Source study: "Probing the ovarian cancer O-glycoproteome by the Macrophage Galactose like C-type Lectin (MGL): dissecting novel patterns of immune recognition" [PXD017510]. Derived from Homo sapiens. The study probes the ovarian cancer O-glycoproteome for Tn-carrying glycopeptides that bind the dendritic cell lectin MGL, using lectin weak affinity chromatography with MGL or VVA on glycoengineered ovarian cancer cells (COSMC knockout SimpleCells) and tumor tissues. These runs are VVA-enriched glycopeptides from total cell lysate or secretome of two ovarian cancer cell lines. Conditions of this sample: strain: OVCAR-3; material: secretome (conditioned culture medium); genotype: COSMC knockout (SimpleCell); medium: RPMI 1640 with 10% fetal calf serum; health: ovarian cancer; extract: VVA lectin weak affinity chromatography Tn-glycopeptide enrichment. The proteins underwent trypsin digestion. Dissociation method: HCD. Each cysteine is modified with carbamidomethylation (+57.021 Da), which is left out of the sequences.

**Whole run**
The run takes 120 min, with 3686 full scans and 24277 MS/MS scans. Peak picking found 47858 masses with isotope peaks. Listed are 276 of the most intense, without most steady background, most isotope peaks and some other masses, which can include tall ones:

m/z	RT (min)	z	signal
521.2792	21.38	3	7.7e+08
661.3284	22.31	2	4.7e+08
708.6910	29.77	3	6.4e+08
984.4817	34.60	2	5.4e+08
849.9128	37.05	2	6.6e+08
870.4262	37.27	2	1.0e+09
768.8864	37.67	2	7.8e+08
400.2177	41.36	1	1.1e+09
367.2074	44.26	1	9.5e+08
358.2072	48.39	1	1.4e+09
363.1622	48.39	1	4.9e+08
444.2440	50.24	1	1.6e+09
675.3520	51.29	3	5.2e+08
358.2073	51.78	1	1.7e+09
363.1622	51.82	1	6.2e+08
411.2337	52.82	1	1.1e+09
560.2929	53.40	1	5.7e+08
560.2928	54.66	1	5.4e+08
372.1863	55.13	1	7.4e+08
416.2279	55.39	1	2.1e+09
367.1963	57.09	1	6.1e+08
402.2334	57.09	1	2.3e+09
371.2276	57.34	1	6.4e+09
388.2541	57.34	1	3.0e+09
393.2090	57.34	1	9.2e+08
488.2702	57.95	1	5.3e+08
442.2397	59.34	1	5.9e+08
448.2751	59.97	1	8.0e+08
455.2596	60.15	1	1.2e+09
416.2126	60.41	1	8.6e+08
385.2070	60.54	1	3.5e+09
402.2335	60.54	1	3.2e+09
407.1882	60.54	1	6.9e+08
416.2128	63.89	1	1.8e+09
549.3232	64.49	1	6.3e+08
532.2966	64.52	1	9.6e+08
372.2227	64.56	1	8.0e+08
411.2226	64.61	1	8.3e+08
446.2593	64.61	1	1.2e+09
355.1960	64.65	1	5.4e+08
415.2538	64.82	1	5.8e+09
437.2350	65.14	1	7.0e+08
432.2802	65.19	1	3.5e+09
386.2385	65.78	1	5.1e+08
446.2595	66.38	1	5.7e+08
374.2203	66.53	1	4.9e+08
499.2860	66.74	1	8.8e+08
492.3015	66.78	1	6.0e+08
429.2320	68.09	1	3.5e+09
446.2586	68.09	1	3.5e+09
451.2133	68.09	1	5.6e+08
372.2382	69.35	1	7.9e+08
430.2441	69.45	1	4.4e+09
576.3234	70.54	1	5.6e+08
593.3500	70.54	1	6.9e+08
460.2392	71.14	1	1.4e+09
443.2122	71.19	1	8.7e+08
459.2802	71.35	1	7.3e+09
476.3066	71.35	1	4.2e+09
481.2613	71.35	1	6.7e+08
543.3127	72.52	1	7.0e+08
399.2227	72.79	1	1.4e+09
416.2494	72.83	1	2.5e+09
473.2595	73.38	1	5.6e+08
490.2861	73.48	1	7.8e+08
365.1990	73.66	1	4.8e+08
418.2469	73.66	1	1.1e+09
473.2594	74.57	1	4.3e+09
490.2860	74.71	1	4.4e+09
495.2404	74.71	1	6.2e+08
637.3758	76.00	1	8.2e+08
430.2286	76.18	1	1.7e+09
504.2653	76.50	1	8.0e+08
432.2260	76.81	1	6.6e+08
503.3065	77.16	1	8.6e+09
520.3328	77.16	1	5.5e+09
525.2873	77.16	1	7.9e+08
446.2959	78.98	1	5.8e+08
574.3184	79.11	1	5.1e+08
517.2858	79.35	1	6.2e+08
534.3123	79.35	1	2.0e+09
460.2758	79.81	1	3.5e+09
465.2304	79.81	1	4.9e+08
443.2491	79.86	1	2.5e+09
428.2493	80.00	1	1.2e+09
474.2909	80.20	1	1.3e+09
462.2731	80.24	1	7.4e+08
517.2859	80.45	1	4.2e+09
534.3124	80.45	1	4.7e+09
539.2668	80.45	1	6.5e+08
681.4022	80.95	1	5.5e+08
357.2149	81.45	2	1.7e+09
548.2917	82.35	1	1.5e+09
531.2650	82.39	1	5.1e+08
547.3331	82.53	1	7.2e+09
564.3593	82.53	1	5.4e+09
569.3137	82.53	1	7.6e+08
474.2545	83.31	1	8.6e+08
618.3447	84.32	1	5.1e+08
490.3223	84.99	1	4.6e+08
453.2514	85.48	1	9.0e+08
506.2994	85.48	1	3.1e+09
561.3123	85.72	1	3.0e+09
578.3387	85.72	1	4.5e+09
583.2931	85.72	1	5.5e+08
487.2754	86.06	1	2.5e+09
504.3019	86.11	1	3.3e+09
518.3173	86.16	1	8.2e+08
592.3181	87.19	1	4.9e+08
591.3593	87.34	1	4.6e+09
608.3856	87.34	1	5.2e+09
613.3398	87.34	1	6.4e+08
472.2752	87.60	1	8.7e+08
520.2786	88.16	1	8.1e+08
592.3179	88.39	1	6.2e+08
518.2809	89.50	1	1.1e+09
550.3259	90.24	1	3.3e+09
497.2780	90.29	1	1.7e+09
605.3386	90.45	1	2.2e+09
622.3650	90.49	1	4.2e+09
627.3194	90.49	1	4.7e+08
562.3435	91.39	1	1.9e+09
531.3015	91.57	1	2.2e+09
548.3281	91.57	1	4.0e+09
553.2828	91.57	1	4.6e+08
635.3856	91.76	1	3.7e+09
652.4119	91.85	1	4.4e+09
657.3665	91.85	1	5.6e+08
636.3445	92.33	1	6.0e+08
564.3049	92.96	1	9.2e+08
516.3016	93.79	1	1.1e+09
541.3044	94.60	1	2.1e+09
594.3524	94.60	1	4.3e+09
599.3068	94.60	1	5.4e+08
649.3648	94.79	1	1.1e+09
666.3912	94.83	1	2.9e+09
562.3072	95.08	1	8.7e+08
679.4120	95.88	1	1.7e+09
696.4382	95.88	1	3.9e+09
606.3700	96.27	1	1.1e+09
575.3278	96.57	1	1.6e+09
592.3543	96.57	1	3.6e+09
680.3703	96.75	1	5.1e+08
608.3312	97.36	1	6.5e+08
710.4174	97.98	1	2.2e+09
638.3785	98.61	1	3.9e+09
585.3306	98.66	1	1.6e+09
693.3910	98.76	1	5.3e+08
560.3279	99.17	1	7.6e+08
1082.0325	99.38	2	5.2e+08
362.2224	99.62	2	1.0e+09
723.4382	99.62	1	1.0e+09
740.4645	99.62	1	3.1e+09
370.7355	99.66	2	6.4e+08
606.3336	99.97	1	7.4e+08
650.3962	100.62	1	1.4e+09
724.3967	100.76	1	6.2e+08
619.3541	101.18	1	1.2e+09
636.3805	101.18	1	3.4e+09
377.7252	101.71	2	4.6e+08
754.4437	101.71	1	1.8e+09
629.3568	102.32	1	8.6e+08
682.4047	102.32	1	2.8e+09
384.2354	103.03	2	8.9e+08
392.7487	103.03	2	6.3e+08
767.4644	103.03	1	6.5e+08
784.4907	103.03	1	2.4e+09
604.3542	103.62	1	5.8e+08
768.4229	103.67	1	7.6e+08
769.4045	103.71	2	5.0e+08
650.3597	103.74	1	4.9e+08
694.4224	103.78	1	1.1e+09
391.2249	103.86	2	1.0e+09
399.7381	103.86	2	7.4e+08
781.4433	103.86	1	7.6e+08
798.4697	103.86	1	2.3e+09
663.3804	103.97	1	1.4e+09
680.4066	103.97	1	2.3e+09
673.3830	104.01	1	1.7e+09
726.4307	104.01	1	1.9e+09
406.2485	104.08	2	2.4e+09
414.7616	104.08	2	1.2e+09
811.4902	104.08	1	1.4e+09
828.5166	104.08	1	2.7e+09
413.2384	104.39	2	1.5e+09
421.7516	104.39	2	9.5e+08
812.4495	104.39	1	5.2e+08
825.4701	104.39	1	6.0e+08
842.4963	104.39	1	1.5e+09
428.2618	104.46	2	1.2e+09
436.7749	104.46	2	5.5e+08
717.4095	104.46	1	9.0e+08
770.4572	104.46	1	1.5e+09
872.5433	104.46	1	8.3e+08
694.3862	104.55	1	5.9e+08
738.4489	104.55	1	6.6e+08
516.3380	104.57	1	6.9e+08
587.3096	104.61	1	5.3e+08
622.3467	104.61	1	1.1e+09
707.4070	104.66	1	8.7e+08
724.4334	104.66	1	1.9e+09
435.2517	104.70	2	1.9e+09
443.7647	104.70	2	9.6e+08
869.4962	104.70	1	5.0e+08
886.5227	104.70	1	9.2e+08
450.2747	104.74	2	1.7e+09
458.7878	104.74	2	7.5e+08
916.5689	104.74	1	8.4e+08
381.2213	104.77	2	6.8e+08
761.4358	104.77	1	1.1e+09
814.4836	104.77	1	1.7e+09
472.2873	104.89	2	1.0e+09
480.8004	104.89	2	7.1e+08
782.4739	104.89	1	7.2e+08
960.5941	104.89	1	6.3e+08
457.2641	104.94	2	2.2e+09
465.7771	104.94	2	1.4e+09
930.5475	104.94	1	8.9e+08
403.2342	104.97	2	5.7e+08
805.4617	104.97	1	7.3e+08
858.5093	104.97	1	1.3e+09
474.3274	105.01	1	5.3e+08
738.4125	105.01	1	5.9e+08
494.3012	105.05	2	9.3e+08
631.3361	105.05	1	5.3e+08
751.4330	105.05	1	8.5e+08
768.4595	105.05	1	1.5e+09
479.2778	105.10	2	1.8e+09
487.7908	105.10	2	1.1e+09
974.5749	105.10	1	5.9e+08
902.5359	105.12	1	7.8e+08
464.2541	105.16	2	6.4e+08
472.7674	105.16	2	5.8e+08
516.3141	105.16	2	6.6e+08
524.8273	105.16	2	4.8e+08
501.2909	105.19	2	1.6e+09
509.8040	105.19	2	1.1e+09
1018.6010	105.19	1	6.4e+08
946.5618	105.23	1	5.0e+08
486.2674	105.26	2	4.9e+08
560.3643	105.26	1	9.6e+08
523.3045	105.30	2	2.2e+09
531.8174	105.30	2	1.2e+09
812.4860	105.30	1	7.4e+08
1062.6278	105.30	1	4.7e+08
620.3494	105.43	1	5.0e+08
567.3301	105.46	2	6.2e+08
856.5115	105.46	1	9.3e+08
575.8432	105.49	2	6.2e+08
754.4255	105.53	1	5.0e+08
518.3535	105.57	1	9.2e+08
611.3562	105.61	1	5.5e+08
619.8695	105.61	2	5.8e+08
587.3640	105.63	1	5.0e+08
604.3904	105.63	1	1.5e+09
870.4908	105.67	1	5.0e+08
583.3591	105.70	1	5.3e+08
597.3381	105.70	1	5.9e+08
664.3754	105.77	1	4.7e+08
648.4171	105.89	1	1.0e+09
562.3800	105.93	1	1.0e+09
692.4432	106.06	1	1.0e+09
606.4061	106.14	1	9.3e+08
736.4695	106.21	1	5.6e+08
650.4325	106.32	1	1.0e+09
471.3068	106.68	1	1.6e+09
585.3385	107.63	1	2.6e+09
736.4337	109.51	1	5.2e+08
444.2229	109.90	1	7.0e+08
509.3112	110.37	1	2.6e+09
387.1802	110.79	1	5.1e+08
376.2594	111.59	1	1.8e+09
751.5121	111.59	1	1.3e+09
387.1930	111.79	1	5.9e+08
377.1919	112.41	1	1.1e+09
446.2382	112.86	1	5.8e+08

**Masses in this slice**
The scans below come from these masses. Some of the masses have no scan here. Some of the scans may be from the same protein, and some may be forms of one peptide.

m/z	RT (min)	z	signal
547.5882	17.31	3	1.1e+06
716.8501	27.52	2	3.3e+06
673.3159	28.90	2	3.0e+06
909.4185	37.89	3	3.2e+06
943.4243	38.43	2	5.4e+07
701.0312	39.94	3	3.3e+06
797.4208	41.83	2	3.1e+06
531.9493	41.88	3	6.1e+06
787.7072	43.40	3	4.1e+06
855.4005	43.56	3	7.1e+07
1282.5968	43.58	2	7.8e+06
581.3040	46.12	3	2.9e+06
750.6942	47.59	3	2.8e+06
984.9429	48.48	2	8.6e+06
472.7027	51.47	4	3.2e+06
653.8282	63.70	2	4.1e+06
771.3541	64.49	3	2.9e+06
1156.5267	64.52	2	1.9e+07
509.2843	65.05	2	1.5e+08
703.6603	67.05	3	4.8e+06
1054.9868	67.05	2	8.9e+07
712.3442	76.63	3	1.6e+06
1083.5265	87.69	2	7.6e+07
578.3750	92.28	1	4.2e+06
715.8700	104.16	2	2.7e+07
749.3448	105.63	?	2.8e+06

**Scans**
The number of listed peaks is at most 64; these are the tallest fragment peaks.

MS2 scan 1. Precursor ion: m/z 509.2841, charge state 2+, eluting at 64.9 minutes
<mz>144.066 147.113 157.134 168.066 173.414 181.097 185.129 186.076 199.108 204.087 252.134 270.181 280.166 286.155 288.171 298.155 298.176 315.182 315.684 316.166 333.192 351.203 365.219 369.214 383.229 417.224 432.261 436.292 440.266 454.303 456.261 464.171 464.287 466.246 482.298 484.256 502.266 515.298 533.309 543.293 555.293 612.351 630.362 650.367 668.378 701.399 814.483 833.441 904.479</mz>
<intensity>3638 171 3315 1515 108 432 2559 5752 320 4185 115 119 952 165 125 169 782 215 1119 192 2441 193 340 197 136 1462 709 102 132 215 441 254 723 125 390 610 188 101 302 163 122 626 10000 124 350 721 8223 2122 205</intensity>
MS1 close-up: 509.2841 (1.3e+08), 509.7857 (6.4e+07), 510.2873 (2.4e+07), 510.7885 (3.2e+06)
Annotated peaks: nothing assigned
What it could be: not identified

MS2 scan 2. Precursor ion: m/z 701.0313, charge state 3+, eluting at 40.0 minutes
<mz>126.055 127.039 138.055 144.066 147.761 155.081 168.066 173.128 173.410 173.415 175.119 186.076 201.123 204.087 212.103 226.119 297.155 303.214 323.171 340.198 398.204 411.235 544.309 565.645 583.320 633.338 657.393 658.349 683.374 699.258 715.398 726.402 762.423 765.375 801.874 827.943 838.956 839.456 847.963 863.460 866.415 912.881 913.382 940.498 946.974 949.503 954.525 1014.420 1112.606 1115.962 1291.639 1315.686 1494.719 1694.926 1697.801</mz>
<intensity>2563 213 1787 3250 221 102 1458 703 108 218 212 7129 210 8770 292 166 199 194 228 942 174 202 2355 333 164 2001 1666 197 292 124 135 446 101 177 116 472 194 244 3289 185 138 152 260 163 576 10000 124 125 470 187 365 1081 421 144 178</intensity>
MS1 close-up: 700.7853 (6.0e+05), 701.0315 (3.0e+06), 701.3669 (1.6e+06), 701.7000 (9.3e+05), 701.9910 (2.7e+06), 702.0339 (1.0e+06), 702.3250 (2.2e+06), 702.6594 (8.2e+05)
Annotated peaks: nothing assigned
What it could be: unidentified

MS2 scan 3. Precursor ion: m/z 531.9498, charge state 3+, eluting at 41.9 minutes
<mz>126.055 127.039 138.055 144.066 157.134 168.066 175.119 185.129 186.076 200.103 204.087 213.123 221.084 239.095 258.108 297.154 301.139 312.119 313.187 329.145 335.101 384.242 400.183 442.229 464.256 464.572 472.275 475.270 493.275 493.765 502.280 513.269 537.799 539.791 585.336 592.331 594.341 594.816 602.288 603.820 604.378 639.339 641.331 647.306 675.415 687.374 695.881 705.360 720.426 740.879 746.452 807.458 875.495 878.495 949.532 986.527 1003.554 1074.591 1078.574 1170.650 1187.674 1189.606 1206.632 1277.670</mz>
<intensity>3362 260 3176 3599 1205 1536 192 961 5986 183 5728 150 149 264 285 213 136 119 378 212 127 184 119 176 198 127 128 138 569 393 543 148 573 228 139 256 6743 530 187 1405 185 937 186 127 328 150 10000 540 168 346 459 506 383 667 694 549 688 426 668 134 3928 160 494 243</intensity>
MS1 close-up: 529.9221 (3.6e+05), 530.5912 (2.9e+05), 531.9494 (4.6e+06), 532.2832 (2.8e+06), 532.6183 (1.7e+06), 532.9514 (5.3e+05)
Annotated peaks:
y1: 175.119
y5: 604.378
y6: 675.415
y7: 746.452
y8: 875.495
y9: 1003.554
y9^2+: 502.280
y10: 1074.591
y10^2+: 537.799
b2: 185.129
b3: 313.187
b4: 442.229
b5: 513.269
y9-NH3: 986.527
y9-H2O^2+: 493.275
y9-NH3^2+: 493.765
a2: 157.134
HexNAc fragment: 138.055
HexNAc fragment: 144.066
HexNAc-2H2O: 168.066
HexNAc-H2O: 186.076
HexNAc: 204.087
Y1^3+: 464.256
Y0^2+: 594.341
Y1^2+: 695.881
Y0: 1187.674
int AQ: 200.103
int QE: 258.108
int AQE: 329.145
int AQEA: 400.183
What it could be: {"LAQEAASKLTR plus O-linked sugar of composition HexNAc2 (+406.159 Da), site not determined": "90%"}
From: Tumor necrosis factor receptor superfamily member 8 (TNFRSF8, P28908)

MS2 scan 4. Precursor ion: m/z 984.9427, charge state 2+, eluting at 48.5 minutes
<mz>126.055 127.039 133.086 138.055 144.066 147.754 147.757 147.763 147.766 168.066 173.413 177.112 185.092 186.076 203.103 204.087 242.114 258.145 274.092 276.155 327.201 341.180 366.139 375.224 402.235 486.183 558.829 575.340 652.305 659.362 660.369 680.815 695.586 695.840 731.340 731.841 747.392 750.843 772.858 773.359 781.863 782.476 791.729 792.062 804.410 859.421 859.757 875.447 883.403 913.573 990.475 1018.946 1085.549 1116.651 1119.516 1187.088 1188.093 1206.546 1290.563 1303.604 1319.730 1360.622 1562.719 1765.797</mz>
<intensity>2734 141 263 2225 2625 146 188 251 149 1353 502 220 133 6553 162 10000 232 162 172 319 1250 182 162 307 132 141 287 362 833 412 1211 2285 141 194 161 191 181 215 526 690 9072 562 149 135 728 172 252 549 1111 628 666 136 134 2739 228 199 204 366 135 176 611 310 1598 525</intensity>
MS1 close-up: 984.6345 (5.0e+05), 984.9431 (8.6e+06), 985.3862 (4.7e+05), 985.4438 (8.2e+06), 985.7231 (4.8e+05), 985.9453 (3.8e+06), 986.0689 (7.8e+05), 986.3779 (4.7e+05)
Annotated peaks:
y2: 276.155
y3: 375.224
y5: 575.340
y7: 747.392
y8: 804.410
y9: 875.447
y10: 990.475
y11: 1119.516
y12: 1206.546
y13: 1303.604
y13^2+: 652.305
y14: 1360.622
y14^2+: 680.815
y2-H2O: 258.145
What it could be: {"T[HexNAc]T[HexNAc]GPSEDAGGDSLVEK": "40%"}
From: Low-density lipoprotein receptor-related protein 11 (LRP11, Q86VZ4), if the peptide is right

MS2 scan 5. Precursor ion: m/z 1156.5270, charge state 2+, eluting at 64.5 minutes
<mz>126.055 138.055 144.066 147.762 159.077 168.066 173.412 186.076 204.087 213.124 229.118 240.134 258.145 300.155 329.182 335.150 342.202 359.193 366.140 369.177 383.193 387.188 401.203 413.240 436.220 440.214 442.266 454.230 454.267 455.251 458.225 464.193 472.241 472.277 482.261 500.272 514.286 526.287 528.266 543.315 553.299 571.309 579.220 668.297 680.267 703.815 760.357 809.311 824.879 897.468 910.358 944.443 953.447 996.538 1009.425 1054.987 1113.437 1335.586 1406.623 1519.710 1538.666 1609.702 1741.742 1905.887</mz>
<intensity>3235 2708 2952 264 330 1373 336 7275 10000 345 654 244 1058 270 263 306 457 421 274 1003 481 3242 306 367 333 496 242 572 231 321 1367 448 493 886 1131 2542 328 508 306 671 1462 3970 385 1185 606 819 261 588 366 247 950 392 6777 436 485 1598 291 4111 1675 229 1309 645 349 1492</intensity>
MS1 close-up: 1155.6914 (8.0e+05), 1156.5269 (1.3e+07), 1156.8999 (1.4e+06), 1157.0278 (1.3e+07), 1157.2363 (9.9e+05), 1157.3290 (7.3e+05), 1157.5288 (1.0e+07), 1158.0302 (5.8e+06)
Annotated peaks:
y2: 335.150
y3: 464.193
y4: 579.220
y5: 680.267
y6: 809.311
y7: 1113.437
y11: 1741.742
b2: 159.077
b3: 258.145
b4: 387.188
b5: 500.272
b6: 571.309
b3-H2O: 240.134
b4-H2O: 369.177
b5-H2O: 482.261
b6-H2O: 553.299
a4: 359.193
a5: 472.277
a6: 543.315
int AVE: 300.155
int VEI: 342.202
int AVEI: 413.240
What it could be: {"SAVEIAPT[HexNAc]QVT[HexNAc]ETDECR": "65%"}
From: Latent-transforming growth factor beta-binding protein 3 (LTBP3, Q9NS15), if the peptide is right

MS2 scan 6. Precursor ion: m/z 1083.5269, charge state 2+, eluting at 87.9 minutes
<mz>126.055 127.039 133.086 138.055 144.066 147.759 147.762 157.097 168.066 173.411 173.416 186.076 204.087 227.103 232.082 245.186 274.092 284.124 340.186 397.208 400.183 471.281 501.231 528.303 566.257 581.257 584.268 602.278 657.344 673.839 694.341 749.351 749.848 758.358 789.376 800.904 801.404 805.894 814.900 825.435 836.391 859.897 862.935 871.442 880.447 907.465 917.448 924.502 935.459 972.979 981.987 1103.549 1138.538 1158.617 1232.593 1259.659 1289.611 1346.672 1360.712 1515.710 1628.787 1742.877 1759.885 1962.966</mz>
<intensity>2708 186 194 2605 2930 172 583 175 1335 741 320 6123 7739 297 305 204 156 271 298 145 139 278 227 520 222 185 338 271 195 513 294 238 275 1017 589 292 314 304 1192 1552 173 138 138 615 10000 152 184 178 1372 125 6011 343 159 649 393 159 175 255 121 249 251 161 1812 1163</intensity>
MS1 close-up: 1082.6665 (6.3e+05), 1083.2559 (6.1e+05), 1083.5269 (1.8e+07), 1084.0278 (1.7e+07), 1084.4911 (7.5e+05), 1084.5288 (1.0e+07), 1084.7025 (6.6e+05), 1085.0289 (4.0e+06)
Annotated peaks:
y2: 245.186
y4: 471.281
y5: 528.303
y6: 657.344
y8: 825.435
y9: 924.502
y11: 1158.617
y12: 1259.659
y13: 1360.712
What it could be: {"S[HexNAc]PT[HexNAc]NTTPHVPAEGPELI": "20%", "SPT[HexNAc]N[HexNAc]TTPHVPAEGPELI": "10%", "S[HexNAc]PTN[HexNAc]TTPHVPAEGPELI": "10%"}
From: a variant or close relative of Sulfhydryl oxidase 1 (QSOX1, O00391), if the peptide is right

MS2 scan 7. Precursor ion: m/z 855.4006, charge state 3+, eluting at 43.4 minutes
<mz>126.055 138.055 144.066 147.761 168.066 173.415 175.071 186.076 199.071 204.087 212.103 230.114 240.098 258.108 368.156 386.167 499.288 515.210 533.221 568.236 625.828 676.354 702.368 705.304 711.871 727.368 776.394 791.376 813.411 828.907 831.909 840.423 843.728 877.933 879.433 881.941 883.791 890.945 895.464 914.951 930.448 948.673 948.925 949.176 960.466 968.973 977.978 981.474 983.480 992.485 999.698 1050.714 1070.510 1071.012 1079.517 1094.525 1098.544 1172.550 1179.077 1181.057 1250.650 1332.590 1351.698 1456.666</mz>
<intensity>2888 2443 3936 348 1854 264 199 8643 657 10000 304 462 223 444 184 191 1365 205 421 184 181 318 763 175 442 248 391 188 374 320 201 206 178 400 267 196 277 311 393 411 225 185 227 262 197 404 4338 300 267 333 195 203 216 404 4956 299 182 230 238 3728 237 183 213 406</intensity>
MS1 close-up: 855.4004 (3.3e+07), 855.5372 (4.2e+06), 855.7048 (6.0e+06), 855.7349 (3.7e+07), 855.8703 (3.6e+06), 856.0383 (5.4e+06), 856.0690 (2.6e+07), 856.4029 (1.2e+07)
Annotated peaks:
y5: 499.288
y9: 895.464
y13: 1250.650
y13^2+: 625.828
y14: 1351.698
y14^2+: 676.354
y15^2+: 711.871
y16^2+: 776.394
y17^2+: 840.423
y18^2+: 890.945
b2: 175.071
b5: 533.221
b7: 705.304
b15: 1456.666
y17-NH3^2+: 831.909
y18-H2O^2+: 881.941
b3-H2O: 258.108
b4-H2O: 386.167
b5-H2O: 515.210
HexNAc fragment: 138.055
HexNAc fragment: 144.066
HexNAc-2H2O: 168.066
HexNAc-H2O: 186.076
HexNAc: 204.087
Y0^2+: 977.978
Y1^2+: 1079.517
int TQ-H2O: 212.103
int TQ: 230.114
What it could be: {"SSTQEATGQAVSTAHPPTGK, carrying O-linked sugar of composition HexNAc3 (+609.238 Da) at an undetermined site": "90%"}
From: Cochlin (COCH, O43405)

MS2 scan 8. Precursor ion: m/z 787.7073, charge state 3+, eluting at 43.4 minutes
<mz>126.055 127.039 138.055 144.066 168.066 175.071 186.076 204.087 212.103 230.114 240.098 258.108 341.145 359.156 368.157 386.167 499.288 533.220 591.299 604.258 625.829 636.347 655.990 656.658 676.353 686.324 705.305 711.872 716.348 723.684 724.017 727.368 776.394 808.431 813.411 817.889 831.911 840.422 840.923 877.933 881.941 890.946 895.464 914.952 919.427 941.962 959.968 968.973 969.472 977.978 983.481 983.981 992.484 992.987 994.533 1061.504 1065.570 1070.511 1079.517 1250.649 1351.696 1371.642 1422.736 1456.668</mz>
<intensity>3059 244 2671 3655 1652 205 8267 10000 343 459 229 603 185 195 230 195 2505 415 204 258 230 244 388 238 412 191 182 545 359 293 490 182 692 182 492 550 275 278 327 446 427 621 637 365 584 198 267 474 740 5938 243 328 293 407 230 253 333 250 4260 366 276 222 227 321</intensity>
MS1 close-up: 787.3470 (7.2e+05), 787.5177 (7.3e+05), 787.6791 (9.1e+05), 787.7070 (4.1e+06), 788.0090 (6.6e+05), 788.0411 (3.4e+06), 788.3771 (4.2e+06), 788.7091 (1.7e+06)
Annotated peaks:
y5: 499.288
y6: 636.347
y8: 808.431
y9: 895.464
y10: 994.533
y11: 1065.570
y13: 1250.649
y13^2+: 625.829
y14: 1351.696
y14^2+: 676.353
y15: 1422.736
y15^2+: 711.872
y16^2+: 776.394
y17^2+: 840.422
y18^2+: 890.946
y17-NH3^2+: 831.911
y18-H2O^2+: 881.941
y17^2+ isotope: 840.923
What it could be: {"S[HexNAc]S[HexNAc]TQEATGQAVSTAHPPTGK": "15%", "SS[HexNAc]T[HexNAc]QEATGQAVSTAHPPTGK": "10%", "S[HexNAc]ST[HexNAc]QEATGQAVSTAHPPTGK": "10%"}
From: Cochlin (COCH, O43405), if the peptide is right

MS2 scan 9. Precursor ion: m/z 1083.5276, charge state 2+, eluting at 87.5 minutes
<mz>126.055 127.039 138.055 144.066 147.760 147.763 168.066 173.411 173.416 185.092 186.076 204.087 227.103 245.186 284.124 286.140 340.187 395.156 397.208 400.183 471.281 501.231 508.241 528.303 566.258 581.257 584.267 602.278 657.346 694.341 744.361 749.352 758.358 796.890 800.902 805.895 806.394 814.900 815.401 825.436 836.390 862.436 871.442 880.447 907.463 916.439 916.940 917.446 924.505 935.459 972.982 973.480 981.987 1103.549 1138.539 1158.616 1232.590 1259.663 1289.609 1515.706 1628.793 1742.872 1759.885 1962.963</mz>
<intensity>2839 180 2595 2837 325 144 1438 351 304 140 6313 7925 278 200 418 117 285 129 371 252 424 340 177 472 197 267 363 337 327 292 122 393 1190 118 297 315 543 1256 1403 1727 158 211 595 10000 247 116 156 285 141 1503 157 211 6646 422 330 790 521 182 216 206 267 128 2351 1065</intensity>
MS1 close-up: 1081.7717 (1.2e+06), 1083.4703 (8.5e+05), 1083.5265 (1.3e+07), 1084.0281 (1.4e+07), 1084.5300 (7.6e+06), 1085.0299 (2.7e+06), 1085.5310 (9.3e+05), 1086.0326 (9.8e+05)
Annotated peaks:
y2: 245.186
y4: 471.281
y5: 528.303
y6: 657.346
y8: 825.436
y9: 924.505
y11: 1158.616
y12: 1259.663
b2: 185.092
b3: 286.140
What it could be: {"SPTN[HexNAc]T[HexNAc]TPHVPAEGPELI": "20%", "SPTNT[HexNAc]T[HexNAc]PHVPAEGPELI": "15%"}
From: a variant or close relative of Sulfhydryl oxidase 1 (QSOX1, O00391), if the peptide is right

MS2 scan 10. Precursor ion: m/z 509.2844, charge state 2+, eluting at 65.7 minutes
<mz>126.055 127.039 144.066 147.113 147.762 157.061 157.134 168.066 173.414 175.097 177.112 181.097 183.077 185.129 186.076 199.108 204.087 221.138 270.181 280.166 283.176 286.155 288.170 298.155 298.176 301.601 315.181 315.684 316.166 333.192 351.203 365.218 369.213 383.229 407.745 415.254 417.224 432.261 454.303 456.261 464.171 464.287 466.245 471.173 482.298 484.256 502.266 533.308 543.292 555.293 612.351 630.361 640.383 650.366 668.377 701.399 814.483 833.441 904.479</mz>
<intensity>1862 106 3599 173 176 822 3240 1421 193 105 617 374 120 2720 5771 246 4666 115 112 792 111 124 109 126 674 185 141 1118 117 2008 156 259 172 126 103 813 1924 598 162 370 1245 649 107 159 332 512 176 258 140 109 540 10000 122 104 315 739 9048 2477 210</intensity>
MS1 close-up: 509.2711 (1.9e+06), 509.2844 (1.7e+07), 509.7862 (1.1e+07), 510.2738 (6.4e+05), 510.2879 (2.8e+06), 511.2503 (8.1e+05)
Annotated peaks: nothing assigned
What it could be: unknown

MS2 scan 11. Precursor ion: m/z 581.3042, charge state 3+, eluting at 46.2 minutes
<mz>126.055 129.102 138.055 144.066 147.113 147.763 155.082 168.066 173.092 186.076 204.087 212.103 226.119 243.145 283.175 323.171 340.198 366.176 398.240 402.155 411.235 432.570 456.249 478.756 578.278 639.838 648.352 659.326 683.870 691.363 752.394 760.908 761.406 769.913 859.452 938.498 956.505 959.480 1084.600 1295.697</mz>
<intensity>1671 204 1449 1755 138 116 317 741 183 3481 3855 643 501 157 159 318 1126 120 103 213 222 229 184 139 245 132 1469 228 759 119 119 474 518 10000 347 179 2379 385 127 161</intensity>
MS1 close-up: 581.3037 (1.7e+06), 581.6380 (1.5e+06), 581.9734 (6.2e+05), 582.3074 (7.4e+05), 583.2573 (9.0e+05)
Annotated peaks:
y1: 147.113
y5: 578.278
y6: 691.363
y8: 859.452
y9: 956.505
y9^2+: 478.756
y10: 1084.600
y12: 1295.697
y12^2+: 648.352
y12^3+: 432.570
y13^2+: 683.870
y13^3+: 456.249
b2: 173.092
y1-H2O: 129.102
y9-H2O: 938.498
y12-NH3^2+: 639.838
b2-H2O: 155.082
b3-H2O: 226.119
b4-H2O: 323.171
HexNAc fragment: 138.055
HexNAc fragment: 144.066
HexNAc-2H2O: 168.066
HexNAc-H2O: 186.076
HexNAc: 204.087
Y0^2+: 769.913
int PN: 212.103
int NK: 243.145
int PNK: 340.198
int APNK: 411.235
What it could be: {"ATAPNKPPALSNTEK with O-linked sugar of composition HexNAc1 (+203.079 Da) (unlocalised)": "90%"}
From: Low-density lipoprotein receptor-related protein 11 (LRP11, Q86VZ4)

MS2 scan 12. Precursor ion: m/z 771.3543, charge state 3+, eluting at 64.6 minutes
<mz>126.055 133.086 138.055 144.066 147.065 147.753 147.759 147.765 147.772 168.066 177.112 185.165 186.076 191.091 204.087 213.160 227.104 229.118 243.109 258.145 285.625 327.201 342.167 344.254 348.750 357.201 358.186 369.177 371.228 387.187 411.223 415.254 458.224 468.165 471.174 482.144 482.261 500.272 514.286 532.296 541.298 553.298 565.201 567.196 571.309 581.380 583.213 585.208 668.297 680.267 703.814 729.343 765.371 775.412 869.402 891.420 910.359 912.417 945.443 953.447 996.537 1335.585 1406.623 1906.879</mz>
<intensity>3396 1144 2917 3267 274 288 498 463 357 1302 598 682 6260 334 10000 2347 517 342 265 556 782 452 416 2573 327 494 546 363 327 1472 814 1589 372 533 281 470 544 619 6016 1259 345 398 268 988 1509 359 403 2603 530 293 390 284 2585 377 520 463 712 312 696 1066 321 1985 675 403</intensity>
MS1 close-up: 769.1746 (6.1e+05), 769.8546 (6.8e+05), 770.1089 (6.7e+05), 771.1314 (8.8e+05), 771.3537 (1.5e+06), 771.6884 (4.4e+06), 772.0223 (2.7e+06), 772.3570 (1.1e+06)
Annotated peaks: nothing assigned
What it could be: no reliable match

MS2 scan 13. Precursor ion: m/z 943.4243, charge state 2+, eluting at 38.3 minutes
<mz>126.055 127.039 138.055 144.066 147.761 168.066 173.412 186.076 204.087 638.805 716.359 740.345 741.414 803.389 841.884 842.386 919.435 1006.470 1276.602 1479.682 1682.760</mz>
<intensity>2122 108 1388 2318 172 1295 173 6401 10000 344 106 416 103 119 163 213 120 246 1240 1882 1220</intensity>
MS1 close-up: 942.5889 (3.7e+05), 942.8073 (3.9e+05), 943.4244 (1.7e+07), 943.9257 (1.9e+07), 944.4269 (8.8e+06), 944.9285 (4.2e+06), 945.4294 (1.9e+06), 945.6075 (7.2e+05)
Annotated peaks: nothing assigned
What it could be: unknown

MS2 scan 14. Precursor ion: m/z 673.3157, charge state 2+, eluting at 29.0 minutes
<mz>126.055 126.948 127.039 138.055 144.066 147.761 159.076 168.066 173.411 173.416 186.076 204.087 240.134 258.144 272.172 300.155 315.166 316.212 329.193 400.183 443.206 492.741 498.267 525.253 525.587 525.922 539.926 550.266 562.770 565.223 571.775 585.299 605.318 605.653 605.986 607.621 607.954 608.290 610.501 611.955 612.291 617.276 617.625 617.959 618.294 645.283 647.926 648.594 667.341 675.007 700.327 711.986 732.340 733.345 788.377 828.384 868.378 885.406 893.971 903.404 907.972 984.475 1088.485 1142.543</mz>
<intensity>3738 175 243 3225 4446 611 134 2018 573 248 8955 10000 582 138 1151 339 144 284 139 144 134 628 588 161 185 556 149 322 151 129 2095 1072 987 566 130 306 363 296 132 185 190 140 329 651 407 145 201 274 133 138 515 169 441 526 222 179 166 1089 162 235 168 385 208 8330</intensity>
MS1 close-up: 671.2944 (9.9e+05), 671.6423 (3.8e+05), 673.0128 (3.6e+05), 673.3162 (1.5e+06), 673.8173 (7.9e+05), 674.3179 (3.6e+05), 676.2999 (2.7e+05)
Annotated peaks:
y2: 272.172
y4: 498.267
y5: 585.299
y6: 700.327
y7: 828.384
y8: 885.406
y8^2+: 443.206
y9: 984.475
y9^2+: 492.741
b2: 159.076
b3: 258.144
b4: 315.166
b7: 645.283
y8-NH3: 868.378
b3-H2O: 240.134
HexNAc fragment: 138.055
HexNAc fragment: 144.066
HexNAc-2H2O: 168.066
HexNAc-H2O: 186.076
HexNAc: 204.087
Y0^2+: 571.775
Y0: 1142.543
int VGQD: 400.183
What it could be: {"ASVGQDSPEPR + O-linked sugar of composition HexNAc1 (+203.079 Da) (site open)": "90%"}
From: Plexin domain-containing protein 2 (PLXDC2, Q6UX71)

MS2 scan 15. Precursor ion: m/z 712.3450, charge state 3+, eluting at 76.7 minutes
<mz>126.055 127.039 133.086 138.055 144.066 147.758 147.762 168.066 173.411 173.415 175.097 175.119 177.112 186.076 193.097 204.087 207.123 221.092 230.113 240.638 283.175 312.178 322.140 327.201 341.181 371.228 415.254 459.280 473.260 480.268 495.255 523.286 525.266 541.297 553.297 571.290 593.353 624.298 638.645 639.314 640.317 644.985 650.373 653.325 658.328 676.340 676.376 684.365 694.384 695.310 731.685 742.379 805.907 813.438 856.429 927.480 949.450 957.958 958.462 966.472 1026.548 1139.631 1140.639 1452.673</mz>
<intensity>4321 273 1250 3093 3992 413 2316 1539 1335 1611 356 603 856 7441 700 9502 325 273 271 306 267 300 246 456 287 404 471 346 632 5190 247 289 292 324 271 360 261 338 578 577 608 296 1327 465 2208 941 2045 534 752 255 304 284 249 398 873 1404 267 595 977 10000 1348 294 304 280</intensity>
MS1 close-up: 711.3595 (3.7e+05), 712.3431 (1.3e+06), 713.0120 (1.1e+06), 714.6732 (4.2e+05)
Annotated peaks:
y1: 175.119
y2: 312.178
y4: 480.268
y4^2+: 240.638
y5: 593.353
y6: 650.373
y7: 813.438
y8: 927.480
y9: 1026.548
y10: 1139.631
y12^2+: 684.365
y14^2+: 805.907
y15^2+: 856.429
y15^3+: 571.290
b2: 221.092
b3: 322.140
b13: 1452.673
a2: 193.097
HexNAc fragment: 138.055
HexNAc fragment: 144.066
HexNAc-2H2O: 168.066
HexNAc-H2O: 186.076
HexNAc: 204.087
Y0^2+: 966.472
int TQ: 230.113
int NIV: 327.201
y10 isotope: 1140.639
What it could be: {"GYT[Glycan:O-HexNAc1]QDNNIVNYGIPAHR": "90%"}
From: Latent-transforming growth factor beta-binding protein 3 (LTBP3, Q9NS15)

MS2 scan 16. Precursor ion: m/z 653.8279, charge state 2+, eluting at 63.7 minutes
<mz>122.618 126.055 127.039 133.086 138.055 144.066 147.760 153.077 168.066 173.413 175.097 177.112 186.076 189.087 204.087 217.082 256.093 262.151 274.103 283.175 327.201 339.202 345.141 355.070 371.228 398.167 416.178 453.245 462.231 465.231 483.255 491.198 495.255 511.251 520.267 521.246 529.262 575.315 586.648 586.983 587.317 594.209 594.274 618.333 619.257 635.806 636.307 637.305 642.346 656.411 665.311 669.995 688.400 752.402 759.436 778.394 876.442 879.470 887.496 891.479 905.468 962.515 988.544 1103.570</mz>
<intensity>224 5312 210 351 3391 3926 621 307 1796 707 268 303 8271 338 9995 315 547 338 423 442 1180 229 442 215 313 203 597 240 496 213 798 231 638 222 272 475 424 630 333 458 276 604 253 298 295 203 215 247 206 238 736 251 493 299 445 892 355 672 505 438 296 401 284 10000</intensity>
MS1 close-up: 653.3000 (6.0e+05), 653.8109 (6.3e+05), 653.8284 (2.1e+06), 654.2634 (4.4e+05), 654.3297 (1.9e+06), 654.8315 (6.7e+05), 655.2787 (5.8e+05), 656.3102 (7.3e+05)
Annotated peaks:
y2: 262.151
y4: 462.231
y5: 575.315
y6: 688.400
y7: 759.436
y9: 887.496
y10: 988.544
b2: 217.082
b3: 274.103
b4: 345.141
b5: 416.178
b6: 529.262
b7: 642.346
b3-H2O: 256.093
b5-H2O: 398.167
b6-H2O: 511.251
a2: 189.087
HexNAc fragment: 138.055
HexNAc fragment: 144.066
HexNAc-2H2O: 168.066
HexNAc-H2O: 186.076
HexNAc: 204.087
Y0: 1103.570
What it could be: {"DTGAALLAESR, carrying O-linked sugar of composition HexNAc1 (+203.079 Da) at an undetermined site": "90%"}
From: Sulfhydryl oxidase 1 (QSOX1, O00391)

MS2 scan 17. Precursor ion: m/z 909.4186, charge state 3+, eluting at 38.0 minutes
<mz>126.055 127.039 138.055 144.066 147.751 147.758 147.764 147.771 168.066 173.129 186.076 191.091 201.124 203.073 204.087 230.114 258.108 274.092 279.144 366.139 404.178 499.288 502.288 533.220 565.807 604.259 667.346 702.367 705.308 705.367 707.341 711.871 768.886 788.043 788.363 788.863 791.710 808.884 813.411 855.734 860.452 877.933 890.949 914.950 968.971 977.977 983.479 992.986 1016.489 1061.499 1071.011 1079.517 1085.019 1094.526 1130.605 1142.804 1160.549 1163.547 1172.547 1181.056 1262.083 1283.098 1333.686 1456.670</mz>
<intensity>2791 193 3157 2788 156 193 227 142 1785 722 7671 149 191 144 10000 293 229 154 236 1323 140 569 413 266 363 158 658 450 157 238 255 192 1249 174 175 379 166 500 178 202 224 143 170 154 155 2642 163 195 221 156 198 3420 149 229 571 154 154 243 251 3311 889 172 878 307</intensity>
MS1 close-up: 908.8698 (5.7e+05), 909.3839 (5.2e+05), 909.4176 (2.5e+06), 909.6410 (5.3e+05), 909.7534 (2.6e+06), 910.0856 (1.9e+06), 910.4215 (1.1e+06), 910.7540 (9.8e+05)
Annotated peaks: nothing assigned
What it could be: no confident match

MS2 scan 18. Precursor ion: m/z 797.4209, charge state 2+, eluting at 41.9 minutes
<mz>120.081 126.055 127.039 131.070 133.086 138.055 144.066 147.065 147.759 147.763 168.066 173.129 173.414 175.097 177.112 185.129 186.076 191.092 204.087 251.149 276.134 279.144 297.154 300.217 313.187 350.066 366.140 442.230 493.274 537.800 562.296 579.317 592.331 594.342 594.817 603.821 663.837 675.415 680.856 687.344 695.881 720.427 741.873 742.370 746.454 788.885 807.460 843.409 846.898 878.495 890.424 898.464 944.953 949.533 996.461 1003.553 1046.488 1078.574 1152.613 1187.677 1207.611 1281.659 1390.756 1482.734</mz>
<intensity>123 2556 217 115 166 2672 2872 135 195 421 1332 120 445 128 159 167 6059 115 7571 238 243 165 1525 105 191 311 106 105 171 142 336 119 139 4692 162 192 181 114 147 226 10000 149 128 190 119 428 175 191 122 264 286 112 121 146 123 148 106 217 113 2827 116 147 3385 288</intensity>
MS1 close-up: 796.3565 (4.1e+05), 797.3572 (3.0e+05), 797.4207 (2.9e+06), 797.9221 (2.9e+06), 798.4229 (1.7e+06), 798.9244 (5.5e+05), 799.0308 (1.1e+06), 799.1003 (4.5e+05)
Annotated peaks: nothing assigned
What it could be: unknown

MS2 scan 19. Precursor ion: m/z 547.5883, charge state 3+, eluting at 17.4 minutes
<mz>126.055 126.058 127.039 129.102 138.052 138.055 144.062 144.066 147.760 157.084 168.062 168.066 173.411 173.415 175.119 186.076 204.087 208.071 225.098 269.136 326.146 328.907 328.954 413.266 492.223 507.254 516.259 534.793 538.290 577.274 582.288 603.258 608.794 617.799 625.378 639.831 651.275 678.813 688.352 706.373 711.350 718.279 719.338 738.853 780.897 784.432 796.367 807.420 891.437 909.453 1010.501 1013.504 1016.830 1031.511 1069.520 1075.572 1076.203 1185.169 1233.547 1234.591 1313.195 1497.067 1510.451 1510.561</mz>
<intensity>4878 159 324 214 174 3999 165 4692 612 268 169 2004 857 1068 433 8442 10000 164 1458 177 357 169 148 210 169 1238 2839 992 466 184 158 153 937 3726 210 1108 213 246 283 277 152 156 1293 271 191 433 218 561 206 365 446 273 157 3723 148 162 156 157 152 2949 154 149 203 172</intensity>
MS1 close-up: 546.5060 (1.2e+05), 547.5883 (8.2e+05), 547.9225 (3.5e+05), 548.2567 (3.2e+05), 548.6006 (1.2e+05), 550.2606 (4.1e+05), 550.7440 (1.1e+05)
Annotated peaks: nothing assigned
What it could be: no peptide assigned

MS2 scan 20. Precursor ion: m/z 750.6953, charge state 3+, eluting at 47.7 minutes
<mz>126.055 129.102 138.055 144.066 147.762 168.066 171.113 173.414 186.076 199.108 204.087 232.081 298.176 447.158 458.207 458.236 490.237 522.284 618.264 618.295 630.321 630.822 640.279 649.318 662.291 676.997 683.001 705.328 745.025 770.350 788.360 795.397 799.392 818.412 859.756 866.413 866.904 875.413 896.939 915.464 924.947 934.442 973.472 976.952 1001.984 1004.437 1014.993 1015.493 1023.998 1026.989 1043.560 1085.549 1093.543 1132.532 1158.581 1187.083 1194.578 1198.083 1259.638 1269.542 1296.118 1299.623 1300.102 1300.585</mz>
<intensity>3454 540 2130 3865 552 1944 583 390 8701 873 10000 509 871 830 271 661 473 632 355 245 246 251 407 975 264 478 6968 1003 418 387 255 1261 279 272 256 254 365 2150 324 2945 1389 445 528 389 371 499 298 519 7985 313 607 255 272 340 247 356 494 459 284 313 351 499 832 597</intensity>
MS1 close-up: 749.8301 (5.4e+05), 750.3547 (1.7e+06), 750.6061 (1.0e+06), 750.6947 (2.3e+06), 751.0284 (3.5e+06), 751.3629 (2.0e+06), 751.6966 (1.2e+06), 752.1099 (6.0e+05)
Annotated peaks:
y5: 490.237
y6: 618.295
y7: 705.328
y8: 818.412
y9: 915.464
y9^2+: 458.236
y10: 1043.560
y10^2+: 522.284
y11: 1158.581
y12: 1259.638
y12^2+: 630.321
y16^2+: 896.939
y17^2+: 976.952
b2: 199.108
b3: 298.176
b4: 458.207
a2: 171.113
parent-NH3^3+: 745.025
y12^2+ isotope: 630.822
What it could be: {"TPVCS[HexNAc]GSVTDKPLSQGNSGR": "10%", "TPVCSGS[HexNAc]VTDKPLSQGNSGR": "10%", "T[HexNAc]PVCSGSVTDKPLSQGNSGR": "10%", "TPVCSGSVT[HexNAc]DKPLSQGNSGR": "5%"}
From: SPARC-related modular calcium-binding protein 1 (SMOC1, Q9H4F8), if the peptide is right

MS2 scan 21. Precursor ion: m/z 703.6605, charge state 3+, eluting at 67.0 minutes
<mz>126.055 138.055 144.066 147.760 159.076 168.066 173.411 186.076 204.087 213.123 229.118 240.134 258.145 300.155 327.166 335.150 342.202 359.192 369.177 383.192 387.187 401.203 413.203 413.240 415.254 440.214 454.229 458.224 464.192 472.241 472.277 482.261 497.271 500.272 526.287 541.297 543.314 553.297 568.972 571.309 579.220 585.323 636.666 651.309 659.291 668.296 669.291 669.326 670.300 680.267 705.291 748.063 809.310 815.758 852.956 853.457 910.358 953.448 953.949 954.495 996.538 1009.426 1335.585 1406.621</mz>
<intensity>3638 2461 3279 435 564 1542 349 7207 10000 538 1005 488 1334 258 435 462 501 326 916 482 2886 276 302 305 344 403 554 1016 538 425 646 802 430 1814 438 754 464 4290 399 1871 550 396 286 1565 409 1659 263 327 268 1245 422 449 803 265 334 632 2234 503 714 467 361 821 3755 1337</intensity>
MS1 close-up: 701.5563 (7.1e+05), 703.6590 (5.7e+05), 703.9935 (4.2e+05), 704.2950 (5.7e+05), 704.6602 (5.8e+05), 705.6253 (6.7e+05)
Annotated peaks:
y2: 335.150
y3: 464.192
y4: 579.220
y5: 680.267
y6: 809.310
y7: 910.358
y8: 1009.426
y11: 1335.585
y11^2+: 668.296
y12: 1406.621
b2: 159.076
b3: 258.145
b4: 387.187
b5: 500.272
b6: 571.309
b10: 996.538
y11-H2O^2+: 659.291
b3-H2O: 240.134
b4-H2O: 369.177
b5-H2O: 482.261
b6-H2O: 553.297
a4: 359.192
a5: 472.277
a6: 543.314
HexNAc fragment: 138.055
HexNAc fragment: 144.066
HexNAc-2H2O: 168.066
HexNAc-H2O: 186.076
HexNAc: 204.087
Y0^2+: 953.448
int VE: 229.118
int AVE: 300.155
int PTQ: 327.166
int VEI: 342.202
int AVEI: 413.240
int QVTE: 458.224
Y0^2+ isotope: 953.949
What it could be: {"SAVEIAPTQVTETDECR with O-linked sugar of composition HexNAc1 (+203.079 Da); the site is not settled": "90%"}
From: Latent-transforming growth factor beta-binding protein 3 (LTBP3, Q9NS15)

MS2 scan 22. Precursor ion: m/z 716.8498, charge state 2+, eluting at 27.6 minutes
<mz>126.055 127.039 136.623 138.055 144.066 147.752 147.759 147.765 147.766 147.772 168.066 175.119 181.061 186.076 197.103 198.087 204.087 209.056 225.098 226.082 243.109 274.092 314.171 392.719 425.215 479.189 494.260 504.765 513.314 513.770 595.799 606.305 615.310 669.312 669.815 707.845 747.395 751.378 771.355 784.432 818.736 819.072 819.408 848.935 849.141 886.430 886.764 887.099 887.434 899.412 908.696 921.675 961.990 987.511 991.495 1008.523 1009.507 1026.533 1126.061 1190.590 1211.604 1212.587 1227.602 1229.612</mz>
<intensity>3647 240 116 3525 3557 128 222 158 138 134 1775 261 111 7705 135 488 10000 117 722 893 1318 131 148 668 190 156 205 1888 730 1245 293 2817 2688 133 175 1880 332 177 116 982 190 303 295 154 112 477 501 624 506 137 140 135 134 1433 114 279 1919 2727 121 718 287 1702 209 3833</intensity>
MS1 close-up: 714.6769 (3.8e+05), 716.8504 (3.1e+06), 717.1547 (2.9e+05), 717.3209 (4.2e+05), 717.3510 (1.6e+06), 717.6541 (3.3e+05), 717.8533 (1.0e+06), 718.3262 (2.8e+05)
Annotated peaks: nothing assigned
What it could be: unknown

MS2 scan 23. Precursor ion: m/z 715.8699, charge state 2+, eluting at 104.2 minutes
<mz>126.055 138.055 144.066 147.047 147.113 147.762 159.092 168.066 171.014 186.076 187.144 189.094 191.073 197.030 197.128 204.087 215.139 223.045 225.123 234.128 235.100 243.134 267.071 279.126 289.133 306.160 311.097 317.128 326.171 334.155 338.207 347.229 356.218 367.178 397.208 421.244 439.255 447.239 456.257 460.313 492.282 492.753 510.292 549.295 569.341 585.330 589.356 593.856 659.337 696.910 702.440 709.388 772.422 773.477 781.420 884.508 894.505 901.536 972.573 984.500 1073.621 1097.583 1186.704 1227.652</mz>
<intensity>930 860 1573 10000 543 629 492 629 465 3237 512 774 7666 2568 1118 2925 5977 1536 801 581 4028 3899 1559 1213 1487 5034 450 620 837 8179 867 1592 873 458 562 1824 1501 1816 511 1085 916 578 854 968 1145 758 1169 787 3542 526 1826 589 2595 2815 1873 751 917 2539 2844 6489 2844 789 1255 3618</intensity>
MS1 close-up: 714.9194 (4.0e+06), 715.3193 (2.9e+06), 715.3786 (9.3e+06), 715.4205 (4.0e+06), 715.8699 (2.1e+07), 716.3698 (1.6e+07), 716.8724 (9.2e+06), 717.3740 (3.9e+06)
Annotated peaks:
y4: 456.257
y5: 569.341
y7: 781.420
y8: 894.505
b2: 334.155
b3: 447.239
a2: 306.160
HexNAc fragment: 138.055
HexNAc fragment: 144.066
HexNAc-2H2O: 168.066
HexNAc-H2O: 186.076
HexNAc: 204.087
Y0: 1227.652
int LPD: 326.171
int LPDL: 439.255
Imm-W: 159.092
What it could be: {"WFLPDLPPS[Glycan:O-HexNAc1]R": "90%"}
From: Latent-transforming growth factor beta-binding protein 3 (LTBP3, Q9NS15)

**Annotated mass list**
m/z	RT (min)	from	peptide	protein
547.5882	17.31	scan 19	not assigned	-
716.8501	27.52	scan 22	not assigned	-
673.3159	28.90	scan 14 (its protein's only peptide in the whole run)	ASVGQDSPEPR plus O-linked sugar of composition HexNAc1 (+203.079 Da), site not determined	PLXDC2 (rests on one peptide)
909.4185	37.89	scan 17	not assigned	-
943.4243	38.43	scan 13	not assigned	-
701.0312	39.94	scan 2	not assigned	-
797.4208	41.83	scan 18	not assigned	-
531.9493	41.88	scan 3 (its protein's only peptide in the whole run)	LAQEAASKLTR plus O-linked sugar of composition HexNAc2 (+406.159 Da), site not determined	TNFRSF8 (rests on one peptide)
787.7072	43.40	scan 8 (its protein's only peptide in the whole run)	S[HexNAc]S[HexNAc]TQEATGQAVSTAHPPTGK (only a guess)	COCH, if the peptide is right (rests on one peptide)
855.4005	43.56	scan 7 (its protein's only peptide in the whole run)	SSTQEATGQAVSTAHPPTGK + O-linked sugar of composition HexNAc3 (+609.238 Da) (site open)	COCH (rests on one peptide)
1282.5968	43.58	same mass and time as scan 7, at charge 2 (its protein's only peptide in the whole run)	SSTQEATGQAVSTAHPPTGK with O-linked sugar of composition HexNAc3 (+609.238 Da) (unlocalised)	COCH (rests on one peptide)
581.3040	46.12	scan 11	ATAPNKPPALSNTEK with O-linked sugar of composition HexNAc1 (+203.079 Da); the site is not settled	LRP11
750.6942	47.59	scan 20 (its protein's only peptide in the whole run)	TPVCS[HexNAc]GSVTDKPLSQGNSGR (only a guess)	SMOC1, if the peptide is right (rests on one peptide)
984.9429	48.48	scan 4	T[HexNAc]T[HexNAc]GPSEDAGGDSLVEK (only a guess)	LRP11, if the peptide is right
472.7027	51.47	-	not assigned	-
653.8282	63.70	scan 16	DTGAALLAESR with O-linked sugar of composition HexNAc1 (+203.079 Da) (unlocalised)	QSOX1
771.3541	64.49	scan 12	not assigned	-
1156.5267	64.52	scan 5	SAVEIAPT[HexNAc]QVT[HexNAc]ETDECR (uncertain)	LTBP3, if the peptide is right
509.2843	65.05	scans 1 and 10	not assigned	-
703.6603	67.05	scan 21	SAVEIAPTQVTETDECR + O-linked sugar of composition HexNAc1 (+203.079 Da) (site open)	LTBP3
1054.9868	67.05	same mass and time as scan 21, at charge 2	SAVEIAPTQVTETDECR + O-linked sugar of composition HexNAc1 (+203.079 Da) (site open)	LTBP3
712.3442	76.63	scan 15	GYT[Glycan:O-HexNAc1]QDNNIVNYGIPAHR	LTBP3
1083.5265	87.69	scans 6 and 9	SPTN[HexNAc]T[HexNAc]TPHVPAEGPELI (only a guess)	a variant or close relative of QSOX1, if the peptide is right
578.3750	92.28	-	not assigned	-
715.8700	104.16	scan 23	WFLPDLPPS[Glycan:O-HexNAc1]R	LTBP3
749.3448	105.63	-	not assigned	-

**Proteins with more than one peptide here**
- Scans 15, 21 and 23: 3 peptides of Latent-transforming growth factor beta-binding protein 3 (LTBP3, Q9NS15). These scans cover residues 553-579 and 976-992 of its 1303 residues. Scan 5 may belong here too.